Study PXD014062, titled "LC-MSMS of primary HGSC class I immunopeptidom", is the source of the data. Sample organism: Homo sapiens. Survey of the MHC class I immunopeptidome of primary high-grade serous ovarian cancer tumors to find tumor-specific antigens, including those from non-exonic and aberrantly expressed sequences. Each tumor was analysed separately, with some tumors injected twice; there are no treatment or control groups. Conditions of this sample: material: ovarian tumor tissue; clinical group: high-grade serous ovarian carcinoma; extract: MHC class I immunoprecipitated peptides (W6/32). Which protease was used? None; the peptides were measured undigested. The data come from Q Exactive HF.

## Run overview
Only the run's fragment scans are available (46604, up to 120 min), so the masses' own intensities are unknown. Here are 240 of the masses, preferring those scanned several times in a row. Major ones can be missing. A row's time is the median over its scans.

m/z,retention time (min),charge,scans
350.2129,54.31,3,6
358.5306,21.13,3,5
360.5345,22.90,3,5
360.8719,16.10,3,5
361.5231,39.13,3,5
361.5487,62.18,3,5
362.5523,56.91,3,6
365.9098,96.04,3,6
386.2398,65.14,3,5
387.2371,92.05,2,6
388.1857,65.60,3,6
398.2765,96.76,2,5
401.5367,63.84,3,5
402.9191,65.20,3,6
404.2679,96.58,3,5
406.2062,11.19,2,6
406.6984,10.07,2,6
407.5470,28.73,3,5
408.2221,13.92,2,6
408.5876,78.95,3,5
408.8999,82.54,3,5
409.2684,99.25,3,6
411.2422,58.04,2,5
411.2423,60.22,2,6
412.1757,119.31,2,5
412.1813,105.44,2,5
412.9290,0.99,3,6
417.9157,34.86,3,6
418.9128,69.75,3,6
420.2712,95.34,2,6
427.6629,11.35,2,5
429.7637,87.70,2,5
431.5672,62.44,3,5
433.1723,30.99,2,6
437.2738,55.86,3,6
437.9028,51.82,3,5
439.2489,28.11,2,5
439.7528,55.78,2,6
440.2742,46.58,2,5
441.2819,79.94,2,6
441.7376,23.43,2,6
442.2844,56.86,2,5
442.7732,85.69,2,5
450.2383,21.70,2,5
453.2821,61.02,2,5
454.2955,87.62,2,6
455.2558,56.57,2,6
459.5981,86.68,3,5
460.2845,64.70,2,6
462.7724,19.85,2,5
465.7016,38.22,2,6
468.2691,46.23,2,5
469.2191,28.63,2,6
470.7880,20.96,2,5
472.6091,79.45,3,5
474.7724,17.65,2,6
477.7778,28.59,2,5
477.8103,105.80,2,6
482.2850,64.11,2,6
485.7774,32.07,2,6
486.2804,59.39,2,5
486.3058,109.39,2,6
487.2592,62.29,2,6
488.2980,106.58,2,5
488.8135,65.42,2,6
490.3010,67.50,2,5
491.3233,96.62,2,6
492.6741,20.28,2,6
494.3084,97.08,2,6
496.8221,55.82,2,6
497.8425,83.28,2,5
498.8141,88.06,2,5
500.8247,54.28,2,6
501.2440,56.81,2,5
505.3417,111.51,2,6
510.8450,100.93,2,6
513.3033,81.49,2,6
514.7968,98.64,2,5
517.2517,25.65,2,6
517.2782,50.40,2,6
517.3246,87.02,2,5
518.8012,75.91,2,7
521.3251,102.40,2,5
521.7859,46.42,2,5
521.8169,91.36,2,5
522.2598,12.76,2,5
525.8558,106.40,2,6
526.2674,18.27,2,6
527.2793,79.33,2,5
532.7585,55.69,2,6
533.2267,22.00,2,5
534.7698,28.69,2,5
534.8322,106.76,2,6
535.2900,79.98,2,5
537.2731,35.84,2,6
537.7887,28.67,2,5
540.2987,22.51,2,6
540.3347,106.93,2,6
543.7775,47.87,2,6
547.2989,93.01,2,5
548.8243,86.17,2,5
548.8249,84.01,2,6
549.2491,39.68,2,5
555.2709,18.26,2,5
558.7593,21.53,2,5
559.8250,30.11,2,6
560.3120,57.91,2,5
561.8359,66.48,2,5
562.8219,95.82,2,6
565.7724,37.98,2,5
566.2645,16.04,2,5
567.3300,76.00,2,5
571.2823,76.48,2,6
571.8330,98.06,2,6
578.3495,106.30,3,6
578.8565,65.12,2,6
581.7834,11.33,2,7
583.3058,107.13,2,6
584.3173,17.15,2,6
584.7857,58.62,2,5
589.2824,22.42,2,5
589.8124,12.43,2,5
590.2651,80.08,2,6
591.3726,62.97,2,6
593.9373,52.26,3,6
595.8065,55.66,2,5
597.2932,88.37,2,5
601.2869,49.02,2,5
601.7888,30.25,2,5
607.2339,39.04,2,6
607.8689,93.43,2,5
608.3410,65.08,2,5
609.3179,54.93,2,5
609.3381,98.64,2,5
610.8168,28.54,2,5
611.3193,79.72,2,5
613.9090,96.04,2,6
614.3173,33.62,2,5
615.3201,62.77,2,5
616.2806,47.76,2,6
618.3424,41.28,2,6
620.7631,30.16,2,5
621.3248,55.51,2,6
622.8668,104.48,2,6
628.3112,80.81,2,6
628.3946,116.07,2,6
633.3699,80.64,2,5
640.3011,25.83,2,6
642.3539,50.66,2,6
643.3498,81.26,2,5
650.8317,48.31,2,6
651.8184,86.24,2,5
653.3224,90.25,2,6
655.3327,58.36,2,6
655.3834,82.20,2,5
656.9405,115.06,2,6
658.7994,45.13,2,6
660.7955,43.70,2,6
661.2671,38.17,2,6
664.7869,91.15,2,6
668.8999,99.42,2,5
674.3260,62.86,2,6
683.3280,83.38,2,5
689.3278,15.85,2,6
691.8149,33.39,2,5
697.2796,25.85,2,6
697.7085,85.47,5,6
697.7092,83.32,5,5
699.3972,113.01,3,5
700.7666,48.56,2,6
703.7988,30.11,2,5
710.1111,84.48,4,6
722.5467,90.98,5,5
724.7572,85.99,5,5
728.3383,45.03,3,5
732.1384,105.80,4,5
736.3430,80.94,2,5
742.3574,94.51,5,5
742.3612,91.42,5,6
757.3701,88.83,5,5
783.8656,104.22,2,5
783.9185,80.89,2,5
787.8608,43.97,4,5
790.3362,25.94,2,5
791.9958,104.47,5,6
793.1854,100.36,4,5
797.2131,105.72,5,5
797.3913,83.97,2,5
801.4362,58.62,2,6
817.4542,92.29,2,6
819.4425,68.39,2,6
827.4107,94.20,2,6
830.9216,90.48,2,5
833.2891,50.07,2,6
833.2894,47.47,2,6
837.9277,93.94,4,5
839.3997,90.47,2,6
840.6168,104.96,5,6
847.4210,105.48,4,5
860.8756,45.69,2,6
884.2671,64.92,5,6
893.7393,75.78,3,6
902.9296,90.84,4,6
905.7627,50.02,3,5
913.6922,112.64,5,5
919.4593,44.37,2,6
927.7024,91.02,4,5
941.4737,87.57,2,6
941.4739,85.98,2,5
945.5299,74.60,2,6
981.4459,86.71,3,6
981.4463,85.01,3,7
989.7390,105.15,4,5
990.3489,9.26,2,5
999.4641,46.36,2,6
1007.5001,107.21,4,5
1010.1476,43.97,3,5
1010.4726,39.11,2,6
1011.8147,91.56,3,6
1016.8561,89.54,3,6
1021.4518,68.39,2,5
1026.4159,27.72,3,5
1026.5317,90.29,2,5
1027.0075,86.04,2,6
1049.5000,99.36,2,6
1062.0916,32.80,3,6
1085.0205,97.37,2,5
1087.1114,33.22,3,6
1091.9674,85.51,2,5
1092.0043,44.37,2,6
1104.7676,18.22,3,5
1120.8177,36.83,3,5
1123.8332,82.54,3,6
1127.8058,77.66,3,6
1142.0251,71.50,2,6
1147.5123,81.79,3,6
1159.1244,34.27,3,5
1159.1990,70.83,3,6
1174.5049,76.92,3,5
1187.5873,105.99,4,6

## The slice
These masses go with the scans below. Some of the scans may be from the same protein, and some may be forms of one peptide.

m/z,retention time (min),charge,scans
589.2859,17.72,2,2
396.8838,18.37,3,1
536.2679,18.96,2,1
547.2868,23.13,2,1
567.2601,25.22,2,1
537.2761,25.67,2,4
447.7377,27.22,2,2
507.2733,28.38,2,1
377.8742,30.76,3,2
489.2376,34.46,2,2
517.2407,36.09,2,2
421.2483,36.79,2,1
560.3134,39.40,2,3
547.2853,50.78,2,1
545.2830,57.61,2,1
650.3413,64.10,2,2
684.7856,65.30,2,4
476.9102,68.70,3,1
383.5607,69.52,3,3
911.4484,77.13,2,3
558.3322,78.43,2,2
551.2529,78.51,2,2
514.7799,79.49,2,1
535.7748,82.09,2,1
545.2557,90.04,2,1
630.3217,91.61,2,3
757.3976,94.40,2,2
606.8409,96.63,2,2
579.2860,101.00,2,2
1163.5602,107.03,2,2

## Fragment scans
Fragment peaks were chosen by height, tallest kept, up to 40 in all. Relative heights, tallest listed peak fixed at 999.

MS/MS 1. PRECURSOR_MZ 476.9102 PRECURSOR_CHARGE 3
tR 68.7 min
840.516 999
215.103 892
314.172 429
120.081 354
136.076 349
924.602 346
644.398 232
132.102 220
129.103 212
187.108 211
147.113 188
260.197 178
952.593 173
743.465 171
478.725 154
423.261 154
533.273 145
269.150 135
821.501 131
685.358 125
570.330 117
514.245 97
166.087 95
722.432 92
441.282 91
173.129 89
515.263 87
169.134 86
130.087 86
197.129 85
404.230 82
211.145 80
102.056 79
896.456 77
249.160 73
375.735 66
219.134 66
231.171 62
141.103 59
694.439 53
Explained peaks:
  147.113 y(1) +K
  260.197 y(2) +L
  423.261 y(3) +Y
  570.330 y(4) +F
  685.358 y(5) +D
  896.456 y(7) +PN
  404.230 b(3) +KQF
  533.273 b(4) +E
  129.103 y(1)-H2O
  130.087 y(1)-NH3
  515.263 b(4)-H2O
  102.056 immonium E
  120.081 immonium F
  136.076 immonium Y
ID: KQFEPNDFYLK (99%)
Protein: Activity-dependent neuroprotector homeobox protein (ADNP, Q9H2P0)

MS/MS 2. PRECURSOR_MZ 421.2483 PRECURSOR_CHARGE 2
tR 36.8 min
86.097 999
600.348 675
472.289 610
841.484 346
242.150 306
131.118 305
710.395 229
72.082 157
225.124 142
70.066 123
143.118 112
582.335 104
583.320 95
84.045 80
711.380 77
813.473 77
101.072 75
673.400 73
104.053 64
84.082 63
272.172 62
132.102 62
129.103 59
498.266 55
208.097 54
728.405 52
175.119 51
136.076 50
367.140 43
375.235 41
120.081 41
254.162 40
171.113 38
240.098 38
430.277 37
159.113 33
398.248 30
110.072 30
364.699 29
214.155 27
Explained peaks:
  132.102 y(1) +L
  375.235 y(3) +RS
  472.289 y(4) +P
  600.348 y(5) +Q
  728.405 y(6) +Q
  242.150 b(2) +LQ
  710.395 b(6)
  582.335 y(5)-H2O
  583.320 y(5)-NH3
  711.380 y(6)-NH3
  225.124 b(2)-NH3
  214.155 a(2)
  841.484 parent
  254.162 int PR
  70.066 immonium P
  84.045 immonium Q-NH3
  86.097 immonium L/I
  101.072 immonium Q
ID: LQQPRSL (90%)

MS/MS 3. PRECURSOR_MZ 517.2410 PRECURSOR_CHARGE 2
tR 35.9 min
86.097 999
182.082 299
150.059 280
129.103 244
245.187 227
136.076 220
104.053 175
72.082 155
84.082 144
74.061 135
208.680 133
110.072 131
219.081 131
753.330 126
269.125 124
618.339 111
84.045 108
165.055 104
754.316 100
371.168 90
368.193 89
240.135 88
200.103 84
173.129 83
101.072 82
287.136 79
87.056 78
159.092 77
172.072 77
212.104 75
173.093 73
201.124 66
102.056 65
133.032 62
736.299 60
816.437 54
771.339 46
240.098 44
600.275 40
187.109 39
Explained peaks:
  150.059 y(1) +M
  371.168 b(3) +QQN
  600.275 b(5) +QT
  771.339 b(7) +GN
  240.098 b(2)-NH3
  753.330 b(7)-H2O
  754.316 b(7)-NH3
  101.072 a(1)
  269.125 int QTG-H2O
  287.136 int QTG
  74.061 immonium T
  84.045 immonium Q-NH3
  86.097 immonium L/I
  87.056 immonium N
  104.053 immonium M
ID: QQNQTGNIM (99%)
Protein: Antigen peptide transporter 1 (TAP1, Q03518)

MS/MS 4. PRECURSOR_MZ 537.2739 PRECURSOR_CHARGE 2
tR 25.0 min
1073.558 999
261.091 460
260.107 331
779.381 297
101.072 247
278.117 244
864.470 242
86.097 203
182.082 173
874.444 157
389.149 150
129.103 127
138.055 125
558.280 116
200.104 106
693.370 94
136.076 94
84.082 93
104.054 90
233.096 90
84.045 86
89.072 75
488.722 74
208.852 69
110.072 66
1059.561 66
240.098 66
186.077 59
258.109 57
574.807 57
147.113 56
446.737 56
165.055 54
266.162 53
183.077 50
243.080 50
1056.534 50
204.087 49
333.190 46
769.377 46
Explained peaks:
  182.082 y(1) +Y
  874.444 y(7)
  200.104 b(2) +AQ
  779.381 b(7)
  446.737 b(8)++ +L
  183.077 b(2)-NH3
  84.045 immonium E-H2O
  84.082 immonium K-NH3
  86.097 immonium L/I
  101.072 immonium Q
  110.072 immonium H
  136.076 immonium Y
ID: AQHKGQELY (90%)
Protein: Intermembrane lipid transfer protein VPS13B (VPS13B, Q7Z7G8)

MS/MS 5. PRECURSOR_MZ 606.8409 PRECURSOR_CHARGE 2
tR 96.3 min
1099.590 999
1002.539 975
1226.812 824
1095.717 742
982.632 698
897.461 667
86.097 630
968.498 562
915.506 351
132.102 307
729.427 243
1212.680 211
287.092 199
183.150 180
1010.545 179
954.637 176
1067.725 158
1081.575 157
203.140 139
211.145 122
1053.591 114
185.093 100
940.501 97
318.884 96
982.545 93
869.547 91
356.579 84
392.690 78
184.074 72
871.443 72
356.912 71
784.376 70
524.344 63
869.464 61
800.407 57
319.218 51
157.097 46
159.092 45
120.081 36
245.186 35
Explained peaks:
  132.102 y(1) +L
  203.140 y(2) +A
  729.427 y(7)
  915.506 y(8) +W
  1002.539 y(9) +S
  1099.590 y(10) +P
  211.145 b(2) +LP
  897.461 b(8)
  1010.545 b(9) +L
  1081.575 b(10) +A
  183.150 a(2)
  869.464 a(8)
  982.545 a(9)
  1053.591 a(10)
  1212.680 parent
  157.097 int PS-CO
  185.093 int PS
  86.097 immonium L/I
  159.092 immonium W
ID: LPSWGRAELAL (99%)
Protein: E3 ubiquitin-protein ligase RNF31 (RNF31, Q96EP0)

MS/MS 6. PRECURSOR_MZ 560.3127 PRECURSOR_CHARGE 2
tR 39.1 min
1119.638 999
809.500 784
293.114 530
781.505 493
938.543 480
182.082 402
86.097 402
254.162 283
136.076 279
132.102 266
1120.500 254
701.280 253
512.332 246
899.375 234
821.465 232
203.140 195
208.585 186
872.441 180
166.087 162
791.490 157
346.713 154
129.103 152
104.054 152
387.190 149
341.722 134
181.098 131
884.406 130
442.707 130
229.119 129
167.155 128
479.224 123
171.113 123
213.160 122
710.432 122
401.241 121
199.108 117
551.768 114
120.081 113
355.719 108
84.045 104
Explained peaks:
  182.082 y(1) +Y
  512.332 b(4)
  710.432 b(6) +PT
  355.719 b(6)++
  809.500 b(7) +V
  938.543 b(8) +E
  293.114 y(2)-H2O
  346.713 b(6)-H2O++
  791.490 b(7)-H2O
  781.505 a(7)
  84.045 immonium E-H2O
  86.097 immonium L/I
  136.076 immonium Y
ID: RLKNPTVEY (99%)
Protein: Protein arginine N-methyltransferase 3 (PRMT3, O60678)

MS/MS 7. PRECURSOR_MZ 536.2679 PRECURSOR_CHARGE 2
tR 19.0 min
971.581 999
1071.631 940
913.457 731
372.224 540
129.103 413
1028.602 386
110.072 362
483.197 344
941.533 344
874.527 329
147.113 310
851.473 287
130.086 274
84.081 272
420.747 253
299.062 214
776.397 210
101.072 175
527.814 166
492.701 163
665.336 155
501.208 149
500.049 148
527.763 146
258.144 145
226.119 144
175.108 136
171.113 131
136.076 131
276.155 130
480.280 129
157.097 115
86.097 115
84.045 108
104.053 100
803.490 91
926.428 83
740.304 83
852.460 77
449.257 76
Explained peaks:
  147.113 y(1) +K
  276.155 y(2) +E
  776.397 y(6)
  913.457 y(7) +H
  665.336 b(6)
  129.103 y(1)-H2O
  130.086 y(1)-NH3
  258.144 y(2)-H2O
  84.045 immonium E-H2O
  84.081 immonium K-NH3
  86.097 immonium L/I
  101.072 immonium Q
  104.053 immonium M
  110.072 immonium H
ID: GTHQQLMEK (99%)
Protein: Antigen peptide transporter 1 (TAP1, Q03518)
Probably mixed in: TPAMQRKKL, charge 2, m/z 536.82; its peaks: y(6) 803.490, y(7) 874.527, b(8) 941.533, y(8) 971.581

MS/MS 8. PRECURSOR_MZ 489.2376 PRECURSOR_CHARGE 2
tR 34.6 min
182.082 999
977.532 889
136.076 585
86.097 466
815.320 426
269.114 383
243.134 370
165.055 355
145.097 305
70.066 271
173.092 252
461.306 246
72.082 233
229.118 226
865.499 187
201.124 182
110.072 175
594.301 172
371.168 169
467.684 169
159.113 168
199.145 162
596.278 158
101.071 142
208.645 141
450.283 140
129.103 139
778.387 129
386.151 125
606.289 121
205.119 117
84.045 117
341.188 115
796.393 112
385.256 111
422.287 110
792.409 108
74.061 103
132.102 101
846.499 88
Explained peaks:
  182.082 y(1) +Y
  269.114 y(2) +S
  606.289 y(5) +HSL
  173.092 b(2) +AT
  596.278 b(6)
  796.393 b(8) +LS
  778.387 b(8)-H2O
  145.097 a(2)
  74.061 immonium T
  84.045 immonium Q-NH3
  86.097 immonium L/I
  101.071 immonium Q
  110.072 immonium H
  136.076 immonium Y
ID: ATQAHSLSY (75%); or KDQHSISY (20%)
More than one peptide fits the precursor and some of the fragments.
Protein: RNA 3'-terminal phosphate cyclase-like protein (RCL1, Q9Y2P8), if the peptide is right

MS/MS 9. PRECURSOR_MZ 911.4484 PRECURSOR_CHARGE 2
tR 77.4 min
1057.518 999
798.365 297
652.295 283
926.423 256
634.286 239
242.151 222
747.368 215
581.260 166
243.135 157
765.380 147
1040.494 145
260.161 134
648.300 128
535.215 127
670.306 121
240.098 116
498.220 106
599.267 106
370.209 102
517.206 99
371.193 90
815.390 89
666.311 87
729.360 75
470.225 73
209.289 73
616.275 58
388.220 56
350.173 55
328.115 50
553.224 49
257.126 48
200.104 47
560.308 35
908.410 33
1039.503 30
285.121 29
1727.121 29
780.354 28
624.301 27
Explained peaks:
  260.161 y(2) +QL
  388.220 y(3) +Q
  560.308 y(5) +TA
  1057.518 y(10)
  666.311 b(7)
  765.380 b(8) +V
  242.151 y(2)-H2O
  243.135 y(2)-NH3
  370.209 y(3)-H2O
  371.193 y(3)-NH3
  1039.503 y(10)-H2O
  1040.494 y(10)-NH3
  648.300 b(7)-H2O
  747.368 b(8)-H2O
  200.104 int AQ
  257.126 int QQ
  328.115 int PDD
  350.173 int SYV
  498.220 int PDDGL
  599.267 int PDDGLT
ID: ISGGTSYVPDDGLTAQQL (90%)
Protein: Inosine-5'-monophosphate dehydrogenase 2 (IMPDH2, P12268)

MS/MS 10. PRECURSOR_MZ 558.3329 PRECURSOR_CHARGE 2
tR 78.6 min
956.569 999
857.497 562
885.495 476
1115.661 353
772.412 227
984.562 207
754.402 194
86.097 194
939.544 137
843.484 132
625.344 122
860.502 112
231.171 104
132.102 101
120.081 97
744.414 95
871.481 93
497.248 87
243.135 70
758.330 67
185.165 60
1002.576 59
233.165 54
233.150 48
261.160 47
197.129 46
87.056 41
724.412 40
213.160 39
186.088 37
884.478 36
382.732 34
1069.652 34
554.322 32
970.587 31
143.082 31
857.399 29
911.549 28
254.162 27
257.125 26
Explained peaks:
  132.102 y(1) +L
  231.171 y(2) +V
  254.162 b(2) +RP
  497.248 b(4) +QD
  625.344 b(5) +K
  772.412 b(6) +F
  885.495 b(7) +L
  984.562 b(8) +V
  213.160 y(2)-H2O
  754.402 b(6)-H2O
  744.414 a(6)
  857.497 a(7)
  956.569 a(8)
  1115.661 parent
  86.097 immonium L/I
  120.081 immonium F
ID: RPQDKFLVL (99%)
Protein: [Pyruvate dehydrogenase [acetyl-transferring]]-phosphatase 1, mitochondrial (PDP1, Q9P0J1) (or a close relative)

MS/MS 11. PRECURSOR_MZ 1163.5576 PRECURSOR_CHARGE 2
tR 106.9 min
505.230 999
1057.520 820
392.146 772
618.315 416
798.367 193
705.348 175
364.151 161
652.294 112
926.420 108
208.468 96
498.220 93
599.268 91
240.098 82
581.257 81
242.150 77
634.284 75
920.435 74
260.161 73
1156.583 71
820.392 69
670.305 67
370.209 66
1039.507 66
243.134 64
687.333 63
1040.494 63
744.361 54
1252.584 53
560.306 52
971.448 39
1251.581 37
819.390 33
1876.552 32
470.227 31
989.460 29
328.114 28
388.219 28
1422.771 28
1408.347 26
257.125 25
Compared with scan 9, the neutral mass is about 504.22 Da heavier. The peaks in common include that scan's y(2), y(3), y(5) and y(10).
Explained peaks:
  260.161 y(2) +QL
  388.219 y(3) +Q
  560.306 y(5) +TA
  1057.520 y(10)
  1156.583 y(11) +V
  392.146 b(3) +[+42.0106]-ADY
  505.230 b(4) +L
  618.315 b(5) +I
  705.348 b(6) +S
  819.390 b(8) +GG
  920.435 b(9) +T
  242.150 y(2)-H2O
  243.134 y(2)-NH3
  370.209 y(3)-H2O
  1039.507 y(10)-H2O
  1040.494 y(10)-NH3
  687.333 b(6)-H2O
  744.361 b(7)-H2O
  989.460 b(10)-H2O
  1251.581 b(12)-H2O
  364.151 a(3)
  257.125 int QQ
  328.114 int PDD
  498.220 int PDDGL
  599.268 int PDDGLT
  1252.584 b(12)-H2O M+1
ID: [+42.0106]-ADYLISGGTSYVPDDGLTAQQL (99%)
Protein: Inosine-5'-monophosphate dehydrogenase 2 (IMPDH2, P12268)

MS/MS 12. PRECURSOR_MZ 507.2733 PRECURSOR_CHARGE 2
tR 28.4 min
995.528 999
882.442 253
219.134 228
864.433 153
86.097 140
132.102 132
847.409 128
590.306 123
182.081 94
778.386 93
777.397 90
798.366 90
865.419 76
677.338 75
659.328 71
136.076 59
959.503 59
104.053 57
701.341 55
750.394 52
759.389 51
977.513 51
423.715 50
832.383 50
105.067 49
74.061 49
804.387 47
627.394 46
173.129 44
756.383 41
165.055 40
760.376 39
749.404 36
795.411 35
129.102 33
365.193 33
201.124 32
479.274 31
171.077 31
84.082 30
Explained peaks:
  132.102 y(1) +L
  219.134 y(2) +S
  479.274 b(4)
  795.411 b(7) +QST
  882.442 b(8) +S
  201.124 y(2)-H2O
  365.193 b(3)-NH3
  590.306 b(5)-NH3
  677.338 b(6)-NH3
  777.397 b(7)-H2O
  778.386 b(7)-NH3
  864.433 b(8)-H2O
  865.419 b(8)-NH3
  74.061 immonium T
  86.097 immonium L/I
ID: QPRPQSTSL (90%)
Protein: E3 ubiquitin-protein ligase RNF31 (RNF31, Q96EP0)

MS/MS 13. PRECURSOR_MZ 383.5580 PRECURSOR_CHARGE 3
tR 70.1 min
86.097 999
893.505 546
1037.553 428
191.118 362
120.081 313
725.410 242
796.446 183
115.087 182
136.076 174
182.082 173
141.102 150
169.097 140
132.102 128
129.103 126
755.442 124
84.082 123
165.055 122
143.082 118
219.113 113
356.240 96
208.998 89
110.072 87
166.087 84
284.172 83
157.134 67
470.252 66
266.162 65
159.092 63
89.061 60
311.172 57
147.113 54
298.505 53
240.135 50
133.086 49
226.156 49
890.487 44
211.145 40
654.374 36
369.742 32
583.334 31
Explained peaks:
  147.113 y(1) +K
  284.172 y(2) +H
  470.252 y(3) +W
  583.334 y(4) +L
  654.374 y(5) +A
  725.410 y(6) +A
  796.446 y(7) +A
  893.505 y(8) +P
  298.505 y(8)+++
  143.082 b(2) +AA
  129.103 y(1)-H2O
  266.162 y(2)-H2O
  115.087 a(2)
  141.102 int PA-CO
  169.097 int PA
  211.145 int LP
  240.135 int PAA
  311.172 int PAAA
  84.082 immonium K-NH3
  86.097 immonium L/I
  110.072 immonium H
  159.092 immonium W
ID: AALPAAALWHK (99%)
Protein: Antigen peptide transporter 1 (TAP1, Q03518)

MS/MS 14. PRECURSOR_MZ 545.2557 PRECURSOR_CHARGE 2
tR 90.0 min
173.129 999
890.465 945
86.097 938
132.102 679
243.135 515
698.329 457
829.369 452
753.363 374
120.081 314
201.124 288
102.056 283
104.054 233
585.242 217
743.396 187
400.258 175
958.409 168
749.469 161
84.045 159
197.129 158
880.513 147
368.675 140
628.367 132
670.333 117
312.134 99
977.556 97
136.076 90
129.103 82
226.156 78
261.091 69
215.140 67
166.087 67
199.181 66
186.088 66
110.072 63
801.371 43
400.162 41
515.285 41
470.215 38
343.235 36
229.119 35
Explained peaks:
  132.102 y(1) +L
  186.088 b(2) +GQ
  470.215 b(4) +FH
  585.242 b(5) +D
  698.329 b(6) +L
  829.369 b(7) +M
  958.409 b(8) +E
  243.135 y(2)-H2O
  670.333 a(6)
  801.371 a(7)
  201.124 int DL-CO
  229.119 int DL
  261.091 int ME
  400.162 int FHD
  84.045 immonium E-H2O
  86.097 immonium L/I
  102.056 immonium E
  104.054 immonium M
  110.072 immonium H
  120.081 immonium F
ID: GQFHDLMEL (99%)
Protein: Serine/threonine-protein phosphatase 2A catalytic subunit alpha isoform (PPP2CA, P67775) (or a close relative)

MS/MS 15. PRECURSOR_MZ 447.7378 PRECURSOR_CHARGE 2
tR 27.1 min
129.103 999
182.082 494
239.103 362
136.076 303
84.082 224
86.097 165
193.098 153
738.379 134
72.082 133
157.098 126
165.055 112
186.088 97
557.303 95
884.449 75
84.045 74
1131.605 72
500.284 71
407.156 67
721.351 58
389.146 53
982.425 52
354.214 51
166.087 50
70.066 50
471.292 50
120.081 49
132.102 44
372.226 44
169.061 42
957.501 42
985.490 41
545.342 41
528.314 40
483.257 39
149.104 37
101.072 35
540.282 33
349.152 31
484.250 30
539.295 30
Explained peaks:
  182.082 y(1) +Y
  239.103 y(2) +G
  738.379 y(7)
  157.098 b(2) +GV
  372.226 b(4) +KS
  471.292 b(5) +V
  528.314 b(6) +G
  349.152 y(3)-H2O
  407.156 y(4)-NH3
  721.351 y(7)-NH3
  354.214 b(4)-H2O
  129.103 a(2)
  186.088 int GQ
  72.082 immonium V
  84.045 immonium Q-NH3
  84.082 immonium K-NH3
  101.072 immonium Q
  136.076 immonium Y
ID: GVKSVGQGY (99%)
Protein: Activity-dependent neuroprotector homeobox protein (ADNP, Q9H2P0)

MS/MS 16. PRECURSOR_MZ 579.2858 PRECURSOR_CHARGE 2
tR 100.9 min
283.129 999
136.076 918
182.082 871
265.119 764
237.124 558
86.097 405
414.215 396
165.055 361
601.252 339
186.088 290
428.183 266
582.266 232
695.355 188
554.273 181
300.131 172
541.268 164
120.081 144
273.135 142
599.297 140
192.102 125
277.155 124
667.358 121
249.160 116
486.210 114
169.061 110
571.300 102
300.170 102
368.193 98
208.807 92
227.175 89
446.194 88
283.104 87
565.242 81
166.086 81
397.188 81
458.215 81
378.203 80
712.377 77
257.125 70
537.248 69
Explained peaks:
  182.082 y(1) +Y
  283.129 y(2) +T
  446.194 y(3) +Y
  186.088 b(2) +GQ
  300.131 b(3) +N
  486.210 b(4) +W
  599.297 b(5) +L
  712.377 b(6) +I
  265.119 y(2)-H2O
  428.183 y(3)-H2O
  541.268 y(4)-H2O
  169.061 b(2)-NH3
  283.104 b(3)-NH3
  582.266 b(5)-NH3
  695.355 b(6)-NH3
  458.215 a(4)
  571.300 a(5)
  227.175 int LI
  249.160 int IY-CO
  277.155 int IY
  300.170 int WL
  378.203 int IYT
  414.215 int NWL
  86.097 immonium L/I
  136.076 immonium Y
ID: GQNWLIYTY (99%)
Protein: Kinesin-like protein KIF20A (KIF20A, O95235)

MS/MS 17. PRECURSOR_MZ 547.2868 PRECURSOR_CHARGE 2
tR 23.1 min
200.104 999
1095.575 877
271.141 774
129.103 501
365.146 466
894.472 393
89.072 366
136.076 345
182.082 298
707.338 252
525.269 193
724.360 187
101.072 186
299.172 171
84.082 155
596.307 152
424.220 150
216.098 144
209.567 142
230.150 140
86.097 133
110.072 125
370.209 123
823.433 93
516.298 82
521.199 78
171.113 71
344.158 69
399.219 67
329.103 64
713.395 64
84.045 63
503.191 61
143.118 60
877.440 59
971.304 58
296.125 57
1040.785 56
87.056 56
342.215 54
Explained peaks:
  182.082 y(1) +Y
  296.125 y(2) +N
  424.220 y(3) +K
  525.269 y(4) +T
  596.307 y(5) +A
  724.360 y(6) +Q
  823.433 y(7) +V
  894.472 y(8) +A
  200.104 b(2) +AQ
  271.141 b(3) +A
  370.209 b(4) +V
  707.338 y(6)-NH3
  877.440 y(8)-NH3
  342.215 a(4)
  143.118 int AV-CO
  171.113 int AV
  230.150 int TK
  299.172 int QAV
  84.045 immonium Q-NH3
  84.082 immonium K-NH3
  87.056 immonium N
  101.072 immonium Q
  136.076 immonium Y
ID: AQAVQATKNY (99%)
Protein: Dehydrodolichyl diphosphate synthase complex subunit DHDDS (DHDDS, Q86SQ9)

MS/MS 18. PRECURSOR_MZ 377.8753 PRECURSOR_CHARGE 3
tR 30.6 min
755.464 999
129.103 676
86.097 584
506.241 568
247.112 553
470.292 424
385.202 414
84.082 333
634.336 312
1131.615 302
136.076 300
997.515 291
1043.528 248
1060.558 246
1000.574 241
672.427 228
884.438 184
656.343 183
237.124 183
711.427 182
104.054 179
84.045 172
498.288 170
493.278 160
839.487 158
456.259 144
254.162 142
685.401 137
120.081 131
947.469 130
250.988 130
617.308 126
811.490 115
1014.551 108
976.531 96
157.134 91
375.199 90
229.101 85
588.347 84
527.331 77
Explained peaks:
  506.241 y(4)
  634.336 y(5) +K
  254.162 b(2) +RP
  385.202 b(3) +M
  498.288 b(4) +I
  617.308 y(5)-NH3
  470.292 a(4)
  1131.615 parent
  84.045 immonium E-H2O
  84.082 immonium K-NH3
  86.097 immonium L/I
  104.054 immonium M
ID: RPMIKEARM (99%)
Protein: Protein ABHD18 (ABHD18, Q0P651)

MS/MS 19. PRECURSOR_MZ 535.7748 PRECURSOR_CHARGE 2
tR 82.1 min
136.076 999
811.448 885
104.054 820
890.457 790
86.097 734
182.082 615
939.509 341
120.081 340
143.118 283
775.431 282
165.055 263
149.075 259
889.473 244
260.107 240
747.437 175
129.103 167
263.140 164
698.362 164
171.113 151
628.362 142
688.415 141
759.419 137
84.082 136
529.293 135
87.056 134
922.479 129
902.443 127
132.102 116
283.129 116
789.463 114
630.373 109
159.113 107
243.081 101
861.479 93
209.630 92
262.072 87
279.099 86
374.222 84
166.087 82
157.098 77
Explained peaks:
  182.082 y(1) +Y
  698.362 y(5)
  811.448 y(6) +I
  939.509 y(7) +Q
  260.107 b(2) +MQ
  529.293 b(4) +IR
  628.362 b(5) +V
  775.431 b(6) +F
  889.473 b(7) +N
  279.099 y(2)-NH3
  922.479 y(7)-NH3
  243.081 b(2)-NH3
  747.437 a(6)
  861.479 a(7)
  86.097 immonium L/I
  87.056 immonium N
  104.054 immonium M
  120.081 immonium F
  136.076 immonium Y
ID: MQIRVFNY (99%)
Protein: Coatomer subunit beta' (COPB2, P35606)

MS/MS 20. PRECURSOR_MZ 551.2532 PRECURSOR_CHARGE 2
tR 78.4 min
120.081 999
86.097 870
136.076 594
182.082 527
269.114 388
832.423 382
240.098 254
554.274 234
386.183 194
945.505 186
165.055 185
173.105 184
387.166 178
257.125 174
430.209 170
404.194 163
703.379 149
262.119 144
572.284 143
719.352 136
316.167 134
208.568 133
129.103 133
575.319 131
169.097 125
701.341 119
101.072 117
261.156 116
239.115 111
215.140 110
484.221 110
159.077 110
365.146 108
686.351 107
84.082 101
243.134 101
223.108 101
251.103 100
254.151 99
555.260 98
Explained peaks:
  182.082 y(1) +Y
  269.114 y(2) +S
  257.125 b(2) +QQ
  404.194 b(3) +F
  572.284 b(5) +PA
  719.352 b(6) +F
  251.103 y(2)-H2O
  365.146 y(3)-H2O
  239.115 b(2)-H2O
  240.098 b(2)-NH3
  386.183 b(3)-H2O
  387.166 b(3)-NH3
  484.221 b(4)-NH3
  554.274 b(5)-H2O
  555.260 b(5)-NH3
  701.341 b(6)-H2O
  101.072 a(1)
  169.097 int PA
  262.119 int FN
  316.167 int FPA
  430.209 int PAFN
  120.081 immonium F
  136.076 immonium Y
ID: QQFPAFNSY (99%)
Protein: E3 ubiquitin-protein ligase RNF10 (RNF10, Q8N5U6)

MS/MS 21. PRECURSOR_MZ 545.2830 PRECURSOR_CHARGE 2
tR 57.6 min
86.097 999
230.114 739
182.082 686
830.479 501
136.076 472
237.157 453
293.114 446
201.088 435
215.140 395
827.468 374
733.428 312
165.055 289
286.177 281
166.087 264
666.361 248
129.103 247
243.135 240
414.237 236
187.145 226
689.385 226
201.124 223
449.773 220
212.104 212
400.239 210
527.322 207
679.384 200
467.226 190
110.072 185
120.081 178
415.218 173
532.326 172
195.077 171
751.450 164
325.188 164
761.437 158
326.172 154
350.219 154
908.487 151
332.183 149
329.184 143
Explained peaks:
  182.082 y(1) +Y
  230.114 b(2) +TQ
  329.184 b(3) +V
  666.361 b(6) +IHS
  908.487 b(8) +IE
  293.114 y(2)-H2O
  212.104 b(2)-H2O
  761.437 b(7)-H2O
  350.219 int VIH
  467.226 int HSIE
  86.097 immonium L/I
  110.072 immonium H
  136.076 immonium Y
ID: TQVIHSIEY (99%)
Protein: V-type proton ATPase 116 kDa subunit a 2 (ATP6V0A2, Q9Y487)

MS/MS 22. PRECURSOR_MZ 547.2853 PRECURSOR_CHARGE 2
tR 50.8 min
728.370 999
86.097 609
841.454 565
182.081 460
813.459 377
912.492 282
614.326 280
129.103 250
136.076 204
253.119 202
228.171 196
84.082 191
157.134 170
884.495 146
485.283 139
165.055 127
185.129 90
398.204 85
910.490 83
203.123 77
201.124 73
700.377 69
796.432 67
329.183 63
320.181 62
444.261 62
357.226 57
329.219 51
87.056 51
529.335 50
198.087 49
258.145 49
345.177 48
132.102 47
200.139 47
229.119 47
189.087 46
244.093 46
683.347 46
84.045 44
Explained peaks:
  182.081 y(1) +Y
  253.119 y(2) +A
  357.226 b(3) +RSL
  485.283 b(4) +Q
  614.326 b(5) +E
  728.370 b(6) +N
  841.454 b(7) +I
  912.492 b(8) +A
  700.377 a(6)
  813.459 a(7)
  884.495 a(8)
  157.134 int IA-CO
  185.129 int IA
  201.124 int SL
  244.093 int EN
  329.183 int SLQ
  84.045 immonium E-H2O
  86.097 immonium L/I
  87.056 immonium N
  136.076 immonium Y
ID: RSLQENIAY (95%)
Protein: Antigen peptide transporter 1 (TAP1, Q03518)

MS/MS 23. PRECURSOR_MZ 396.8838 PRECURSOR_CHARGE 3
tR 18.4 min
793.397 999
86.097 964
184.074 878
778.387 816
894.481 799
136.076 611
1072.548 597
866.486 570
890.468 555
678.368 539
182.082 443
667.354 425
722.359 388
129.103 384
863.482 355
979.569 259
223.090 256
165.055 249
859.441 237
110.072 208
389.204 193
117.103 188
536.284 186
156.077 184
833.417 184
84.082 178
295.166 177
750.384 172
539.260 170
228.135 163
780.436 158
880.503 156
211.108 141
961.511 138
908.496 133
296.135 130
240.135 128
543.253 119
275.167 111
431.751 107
Explained peaks:
  182.082 y(1) +Y
  295.166 y(2) +I
  833.417 y(7)
  961.511 y(8) +K
  228.135 b(2) +VQ
  894.481 b(8)
  1072.548 y(9)-NH3
  536.284 y(9)-H2O++
  211.108 b(2)-NH3
  866.486 a(8)
  296.135 int TGH
  84.082 immonium K-NH3
  86.097 immonium L/I
  110.072 immonium H
  136.076 immonium Y
ID: VQKKDTGHIY (90%)
Protein: Serine/threonine-protein kinase 38-like (STK38L, Q9Y2H1)

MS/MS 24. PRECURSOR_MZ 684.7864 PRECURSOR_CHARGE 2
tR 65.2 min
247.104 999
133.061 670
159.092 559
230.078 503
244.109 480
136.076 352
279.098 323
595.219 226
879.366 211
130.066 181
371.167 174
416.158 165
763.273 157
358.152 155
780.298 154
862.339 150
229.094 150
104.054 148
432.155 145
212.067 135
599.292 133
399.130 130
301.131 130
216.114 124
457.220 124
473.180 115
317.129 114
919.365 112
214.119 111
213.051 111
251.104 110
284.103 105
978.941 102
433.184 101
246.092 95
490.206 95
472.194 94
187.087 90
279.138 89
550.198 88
Explained peaks:
  133.061 y(1) +N
  247.104 y(2) +N
  433.184 y(3) +W
  490.206 y(4) +G
  279.098 b(2) +YD
  595.219 b(5) +MNA
  780.298 b(7) +AN
  879.366 b(8) +V
  229.094 y(2)-H2O
  230.078 y(2)-NH3
  416.158 y(3)-NH3
  472.194 y(4)-H2O
  473.180 y(4)-NH3
  763.273 b(7)-NH3
  862.339 b(8)-NH3
  919.365 b(9)-NH3
  251.104 a(2)
  214.119 int NV
  216.114 int GW-CO
  244.109 int GW
  246.092 int MN
  301.131 int WN
  317.129 int MNA
  358.152 int GWN
  371.167 int NAAN
  432.155 int DMNA
  457.220 int NVGW
  104.054 immonium M
  136.076 immonium Y
  159.092 immonium W
ID: YDMNAANVGWNN (99%)
Protein: Macrophage migration inhibitory factor (MIF, P14174)

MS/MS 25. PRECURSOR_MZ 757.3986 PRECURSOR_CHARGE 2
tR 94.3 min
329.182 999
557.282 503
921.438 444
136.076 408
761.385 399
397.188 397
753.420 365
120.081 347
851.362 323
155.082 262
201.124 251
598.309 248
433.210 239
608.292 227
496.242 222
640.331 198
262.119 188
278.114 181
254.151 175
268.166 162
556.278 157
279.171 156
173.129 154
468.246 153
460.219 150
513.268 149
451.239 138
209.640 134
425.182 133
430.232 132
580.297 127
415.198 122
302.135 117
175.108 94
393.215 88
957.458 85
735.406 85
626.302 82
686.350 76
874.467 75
Explained peaks:
  175.108 y(2) +VG
  329.182 y(4) +PG
  430.232 y(5) +T
  761.385 y(8) +PSF
  874.467 y(9) +I
  302.135 b(3) +ATE
  640.331 b(7)
  753.420 b(8) +I
  155.082 b(2)-H2O
  735.406 b(8)-H2O
  254.151 int PGV
  268.166 int PGL
  433.210 int PSFT
  120.081 immonium F
ID: ATEAPGLIPSFTPGVG (90%)
Protein: Ubiquilin-2 (UBQLN2, Q9UHD9)

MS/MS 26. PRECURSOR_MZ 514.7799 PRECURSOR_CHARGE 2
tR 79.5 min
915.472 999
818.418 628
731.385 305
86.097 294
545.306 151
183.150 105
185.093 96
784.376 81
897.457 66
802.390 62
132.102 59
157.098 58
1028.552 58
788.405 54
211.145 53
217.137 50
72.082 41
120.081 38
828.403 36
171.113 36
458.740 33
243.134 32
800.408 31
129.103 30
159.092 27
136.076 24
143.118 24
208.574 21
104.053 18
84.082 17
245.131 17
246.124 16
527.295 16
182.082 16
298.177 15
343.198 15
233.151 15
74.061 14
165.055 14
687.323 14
Relative to scan 5, the neutral mass is about 184.12 Da lighter. The peaks in common include that scan's b(2), b(8) and y(1). Moved by the same mass: scan 5's y(7) to 545.306 (y(5) here), y(8) to 731.385 (y(6) here), y(9) to 818.418 (y(7) here), y(10) to 915.472 (y(8) here).
Explained peaks:
  132.102 y(1) +L
  545.306 y(5)
  731.385 y(6) +W
  818.418 y(7) +S
  915.472 y(8) +P
  211.145 b(2) +LP
  298.177 b(3) +S
  897.457 b(8)
  243.134 y(2)-H2O
  527.295 y(5)-H2O
  800.408 y(7)-H2O
  183.150 a(2)
  1028.552 parent
  157.098 int PS-CO
  185.093 int PS
  86.097 immonium L/I
  159.092 immonium W
ID: LPSWGRAEL (99%)
Protein: E3 ubiquitin-protein ligase RNF31 (RNF31, Q96EP0)

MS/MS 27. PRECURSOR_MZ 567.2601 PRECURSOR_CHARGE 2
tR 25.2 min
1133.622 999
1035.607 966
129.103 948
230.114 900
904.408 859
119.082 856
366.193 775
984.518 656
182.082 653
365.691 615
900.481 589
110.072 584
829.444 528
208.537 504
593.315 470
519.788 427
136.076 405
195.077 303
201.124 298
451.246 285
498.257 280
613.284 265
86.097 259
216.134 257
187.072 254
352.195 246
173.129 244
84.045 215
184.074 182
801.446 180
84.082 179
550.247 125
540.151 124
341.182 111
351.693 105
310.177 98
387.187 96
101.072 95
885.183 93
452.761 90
Explained peaks:
  182.082 y(1) +Y
  310.177 y(2) +K
  498.257 y(4) +TS
  613.284 y(5) +D
  904.408 y(7) +YQ
  230.114 b(2) +TQ
  84.045 immonium Q-NH3
  84.082 immonium K-NH3
  101.072 immonium Q
  136.076 immonium Y
ID: TQYQDTSKY (99%)
Protein: Survival of motor neuron-related-splicing factor 30 (SMNDC1, O75940)

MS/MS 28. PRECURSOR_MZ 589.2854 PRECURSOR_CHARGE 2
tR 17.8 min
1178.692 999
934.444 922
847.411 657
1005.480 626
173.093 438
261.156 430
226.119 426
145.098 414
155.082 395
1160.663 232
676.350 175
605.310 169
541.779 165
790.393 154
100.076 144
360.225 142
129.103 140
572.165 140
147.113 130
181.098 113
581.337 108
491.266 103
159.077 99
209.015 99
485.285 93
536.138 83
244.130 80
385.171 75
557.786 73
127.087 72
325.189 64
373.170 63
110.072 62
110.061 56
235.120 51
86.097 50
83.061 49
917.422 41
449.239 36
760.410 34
Explained peaks:
  147.113 y(1) +K
  261.156 y(2) +N
  360.225 y(3) +V
  491.266 y(4) +M
  605.310 y(5) +N
  676.350 y(6) +A
  790.393 y(7) +N
  847.411 y(8) +G
  934.444 y(9) +S
  1005.480 y(10) +A
  173.093 b(2) +AT
  244.130 b(3) +A
  917.422 b(10)
  129.103 y(1)-H2O
  155.082 b(2)-H2O
  226.119 b(3)-H2O
  145.098 a(2)
  159.077 int AS
ID: ATASGNANMVNK (99%)
Protein: Coatomer subunit beta' (COPB2, P35606)

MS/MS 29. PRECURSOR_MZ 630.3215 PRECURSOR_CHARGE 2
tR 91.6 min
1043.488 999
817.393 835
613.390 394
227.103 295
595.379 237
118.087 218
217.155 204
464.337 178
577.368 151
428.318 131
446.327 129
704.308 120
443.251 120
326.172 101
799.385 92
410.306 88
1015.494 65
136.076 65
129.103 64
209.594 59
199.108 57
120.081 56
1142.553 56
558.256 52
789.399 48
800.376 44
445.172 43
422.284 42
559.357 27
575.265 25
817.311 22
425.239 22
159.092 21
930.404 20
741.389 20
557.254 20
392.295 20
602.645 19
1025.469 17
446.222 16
Explained peaks:
  118.087 y(1) +V
  217.155 y(2) +V
  443.251 y(4) +PE
  446.222 b(3) +KMW
  575.265 b(4) +E
  704.308 b(5) +E
  817.393 b(6) +L
  1043.488 b(8) +PE
  1142.553 b(9) +V
  425.239 y(4)-H2O
  557.254 b(4)-H2O
  799.385 b(6)-H2O
  1025.469 b(8)-H2O
  789.399 a(6)
  1015.494 a(8)
  199.108 int PE-CO
  227.103 int PE
  326.172 int PEV
  445.172 int WEE
  558.256 int WEEL
  159.092 immonium W
ID: KMWEELPEVV (99%)
Protein: D-beta-hydroxybutyrate dehydrogenase, mitochondrial (BDH1, Q02338)

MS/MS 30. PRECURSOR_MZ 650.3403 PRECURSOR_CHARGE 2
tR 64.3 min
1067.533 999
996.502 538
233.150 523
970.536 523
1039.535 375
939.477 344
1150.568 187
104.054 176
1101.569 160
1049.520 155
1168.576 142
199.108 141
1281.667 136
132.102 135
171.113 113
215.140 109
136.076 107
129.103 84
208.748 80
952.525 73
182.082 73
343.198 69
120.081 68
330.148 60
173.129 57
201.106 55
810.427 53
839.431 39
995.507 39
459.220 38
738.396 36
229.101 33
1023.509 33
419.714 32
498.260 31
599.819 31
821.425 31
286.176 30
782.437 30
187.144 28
Explained peaks:
  132.102 y(1) +L
  233.150 y(2) +T
  970.536 y(9)
  1101.569 y(10) +M
  599.819 y(11)++ +P
  199.108 b(2) +TP
  330.148 b(3) +M
  810.427 b(7)
  939.477 b(8) +E
  996.502 b(9) +G
  1067.533 b(10) +A
  1168.576 b(11) +T
  215.140 y(2)-H2O
  286.176 y(3)-H2O
  343.198 y(4)-H2O
  952.525 y(9)-H2O
  1049.520 b(10)-H2O
  1150.568 b(11)-H2O
  171.113 a(2)
  782.437 a(7)
  1039.535 a(10)
  201.106 int PM-CO
  229.101 int PM
  104.054 immonium M
ID: TPMPRNIEGATL (99%)
Protein: Metal regulatory transcription factor 1 (MTF1, Q14872)

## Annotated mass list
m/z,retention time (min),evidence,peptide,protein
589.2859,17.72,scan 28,ATASGNANMVNK,COPB2
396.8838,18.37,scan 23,VQKKDTGHIY,STK38L
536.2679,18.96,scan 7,GTHQQLMEK,TAP1
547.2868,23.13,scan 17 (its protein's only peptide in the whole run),AQAVQATKNY,DHDDS (rests on one peptide)
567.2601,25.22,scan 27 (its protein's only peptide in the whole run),TQYQDTSKY,SMNDC1 (rests on one peptide)
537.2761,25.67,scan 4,AQHKGQELY,VPS13B
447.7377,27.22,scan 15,GVKSVGQGY,ADNP
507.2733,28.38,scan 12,QPRPQSTSL,RNF31
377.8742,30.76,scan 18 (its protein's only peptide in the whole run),RPMIKEARM,ABHD18 (rests on one peptide)
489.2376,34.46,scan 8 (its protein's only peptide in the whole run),ATQAHSLSY (uncertain),"RCL1, if the peptide is right (rests on one peptide)"
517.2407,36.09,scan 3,QQNQTGNIM,TAP1
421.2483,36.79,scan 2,LQQPRSL,-
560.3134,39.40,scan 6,RLKNPTVEY,PRMT3
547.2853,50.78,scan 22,RSLQENIAY,TAP1
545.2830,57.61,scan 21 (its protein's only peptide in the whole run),TQVIHSIEY,ATP6V0A2 (rests on one peptide)
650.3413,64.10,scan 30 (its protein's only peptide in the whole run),TPMPRNIEGATL,MTF1 (rests on one peptide)
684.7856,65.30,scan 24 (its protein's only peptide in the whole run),YDMNAANVGWNN,MIF (rests on one peptide)
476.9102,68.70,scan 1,KQFEPNDFYLK,ADNP
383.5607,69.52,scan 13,AALPAAALWHK,TAP1
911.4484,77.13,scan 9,ISGGTSYVPDDGLTAQQL,IMPDH2
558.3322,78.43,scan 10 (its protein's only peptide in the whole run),RPQDKFLVL,PDP1 (or a close relative) (rests on one peptide)
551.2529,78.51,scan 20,QQFPAFNSY,RNF10
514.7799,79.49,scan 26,LPSWGRAEL,RNF31
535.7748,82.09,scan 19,MQIRVFNY,COPB2
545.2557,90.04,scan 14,GQFHDLMEL,PPP2CA (or a close relative)
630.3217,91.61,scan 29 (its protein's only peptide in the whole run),KMWEELPEVV,BDH1 (rests on one peptide)
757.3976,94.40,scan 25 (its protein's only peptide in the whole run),ATEAPGLIPSFTPGVG,UBQLN2 (rests on one peptide)
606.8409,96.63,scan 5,LPSWGRAELAL,RNF31
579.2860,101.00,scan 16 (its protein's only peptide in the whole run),GQNWLIYTY,KIF20A (rests on one peptide)
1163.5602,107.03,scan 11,[+42.0106]-ADYLISGGTSYVPDDGLTAQQL,IMPDH2

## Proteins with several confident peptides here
- Scans 1 and 15: 2 peptides of Activity-dependent neuroprotector homeobox protein (ADNP, Q9H2P0). These scans cover residues 39-49 and 333-341 of its 1102 residues.
- Scans 3, 7, 13 and 22: 4 peptides of Antigen peptide transporter 1 (TAP1, Q03518). These scans cover residues 146-156, 277-285, 593-601 and 724-732 of its 748 residues.
- Scans 5, 12 and 26: 3 peptides of E3 ubiquitin-protein ligase RNF31 (RNF31, Q96EP0). These scans cover residues 276-284 and 653-663 of its 1072 residues.
- Scans 9 and 11: 2 peptides of Inosine-5'-monophosphate dehydrogenase 2 (IMPDH2, P12268). These scans cover residues 2-23 of its 514 residues.
- Scans 19 and 28: 2 peptides of Coatomer subunit beta' (COPB2, P35606). These scans cover residues 79-86 and 703-714 of its 906 residues.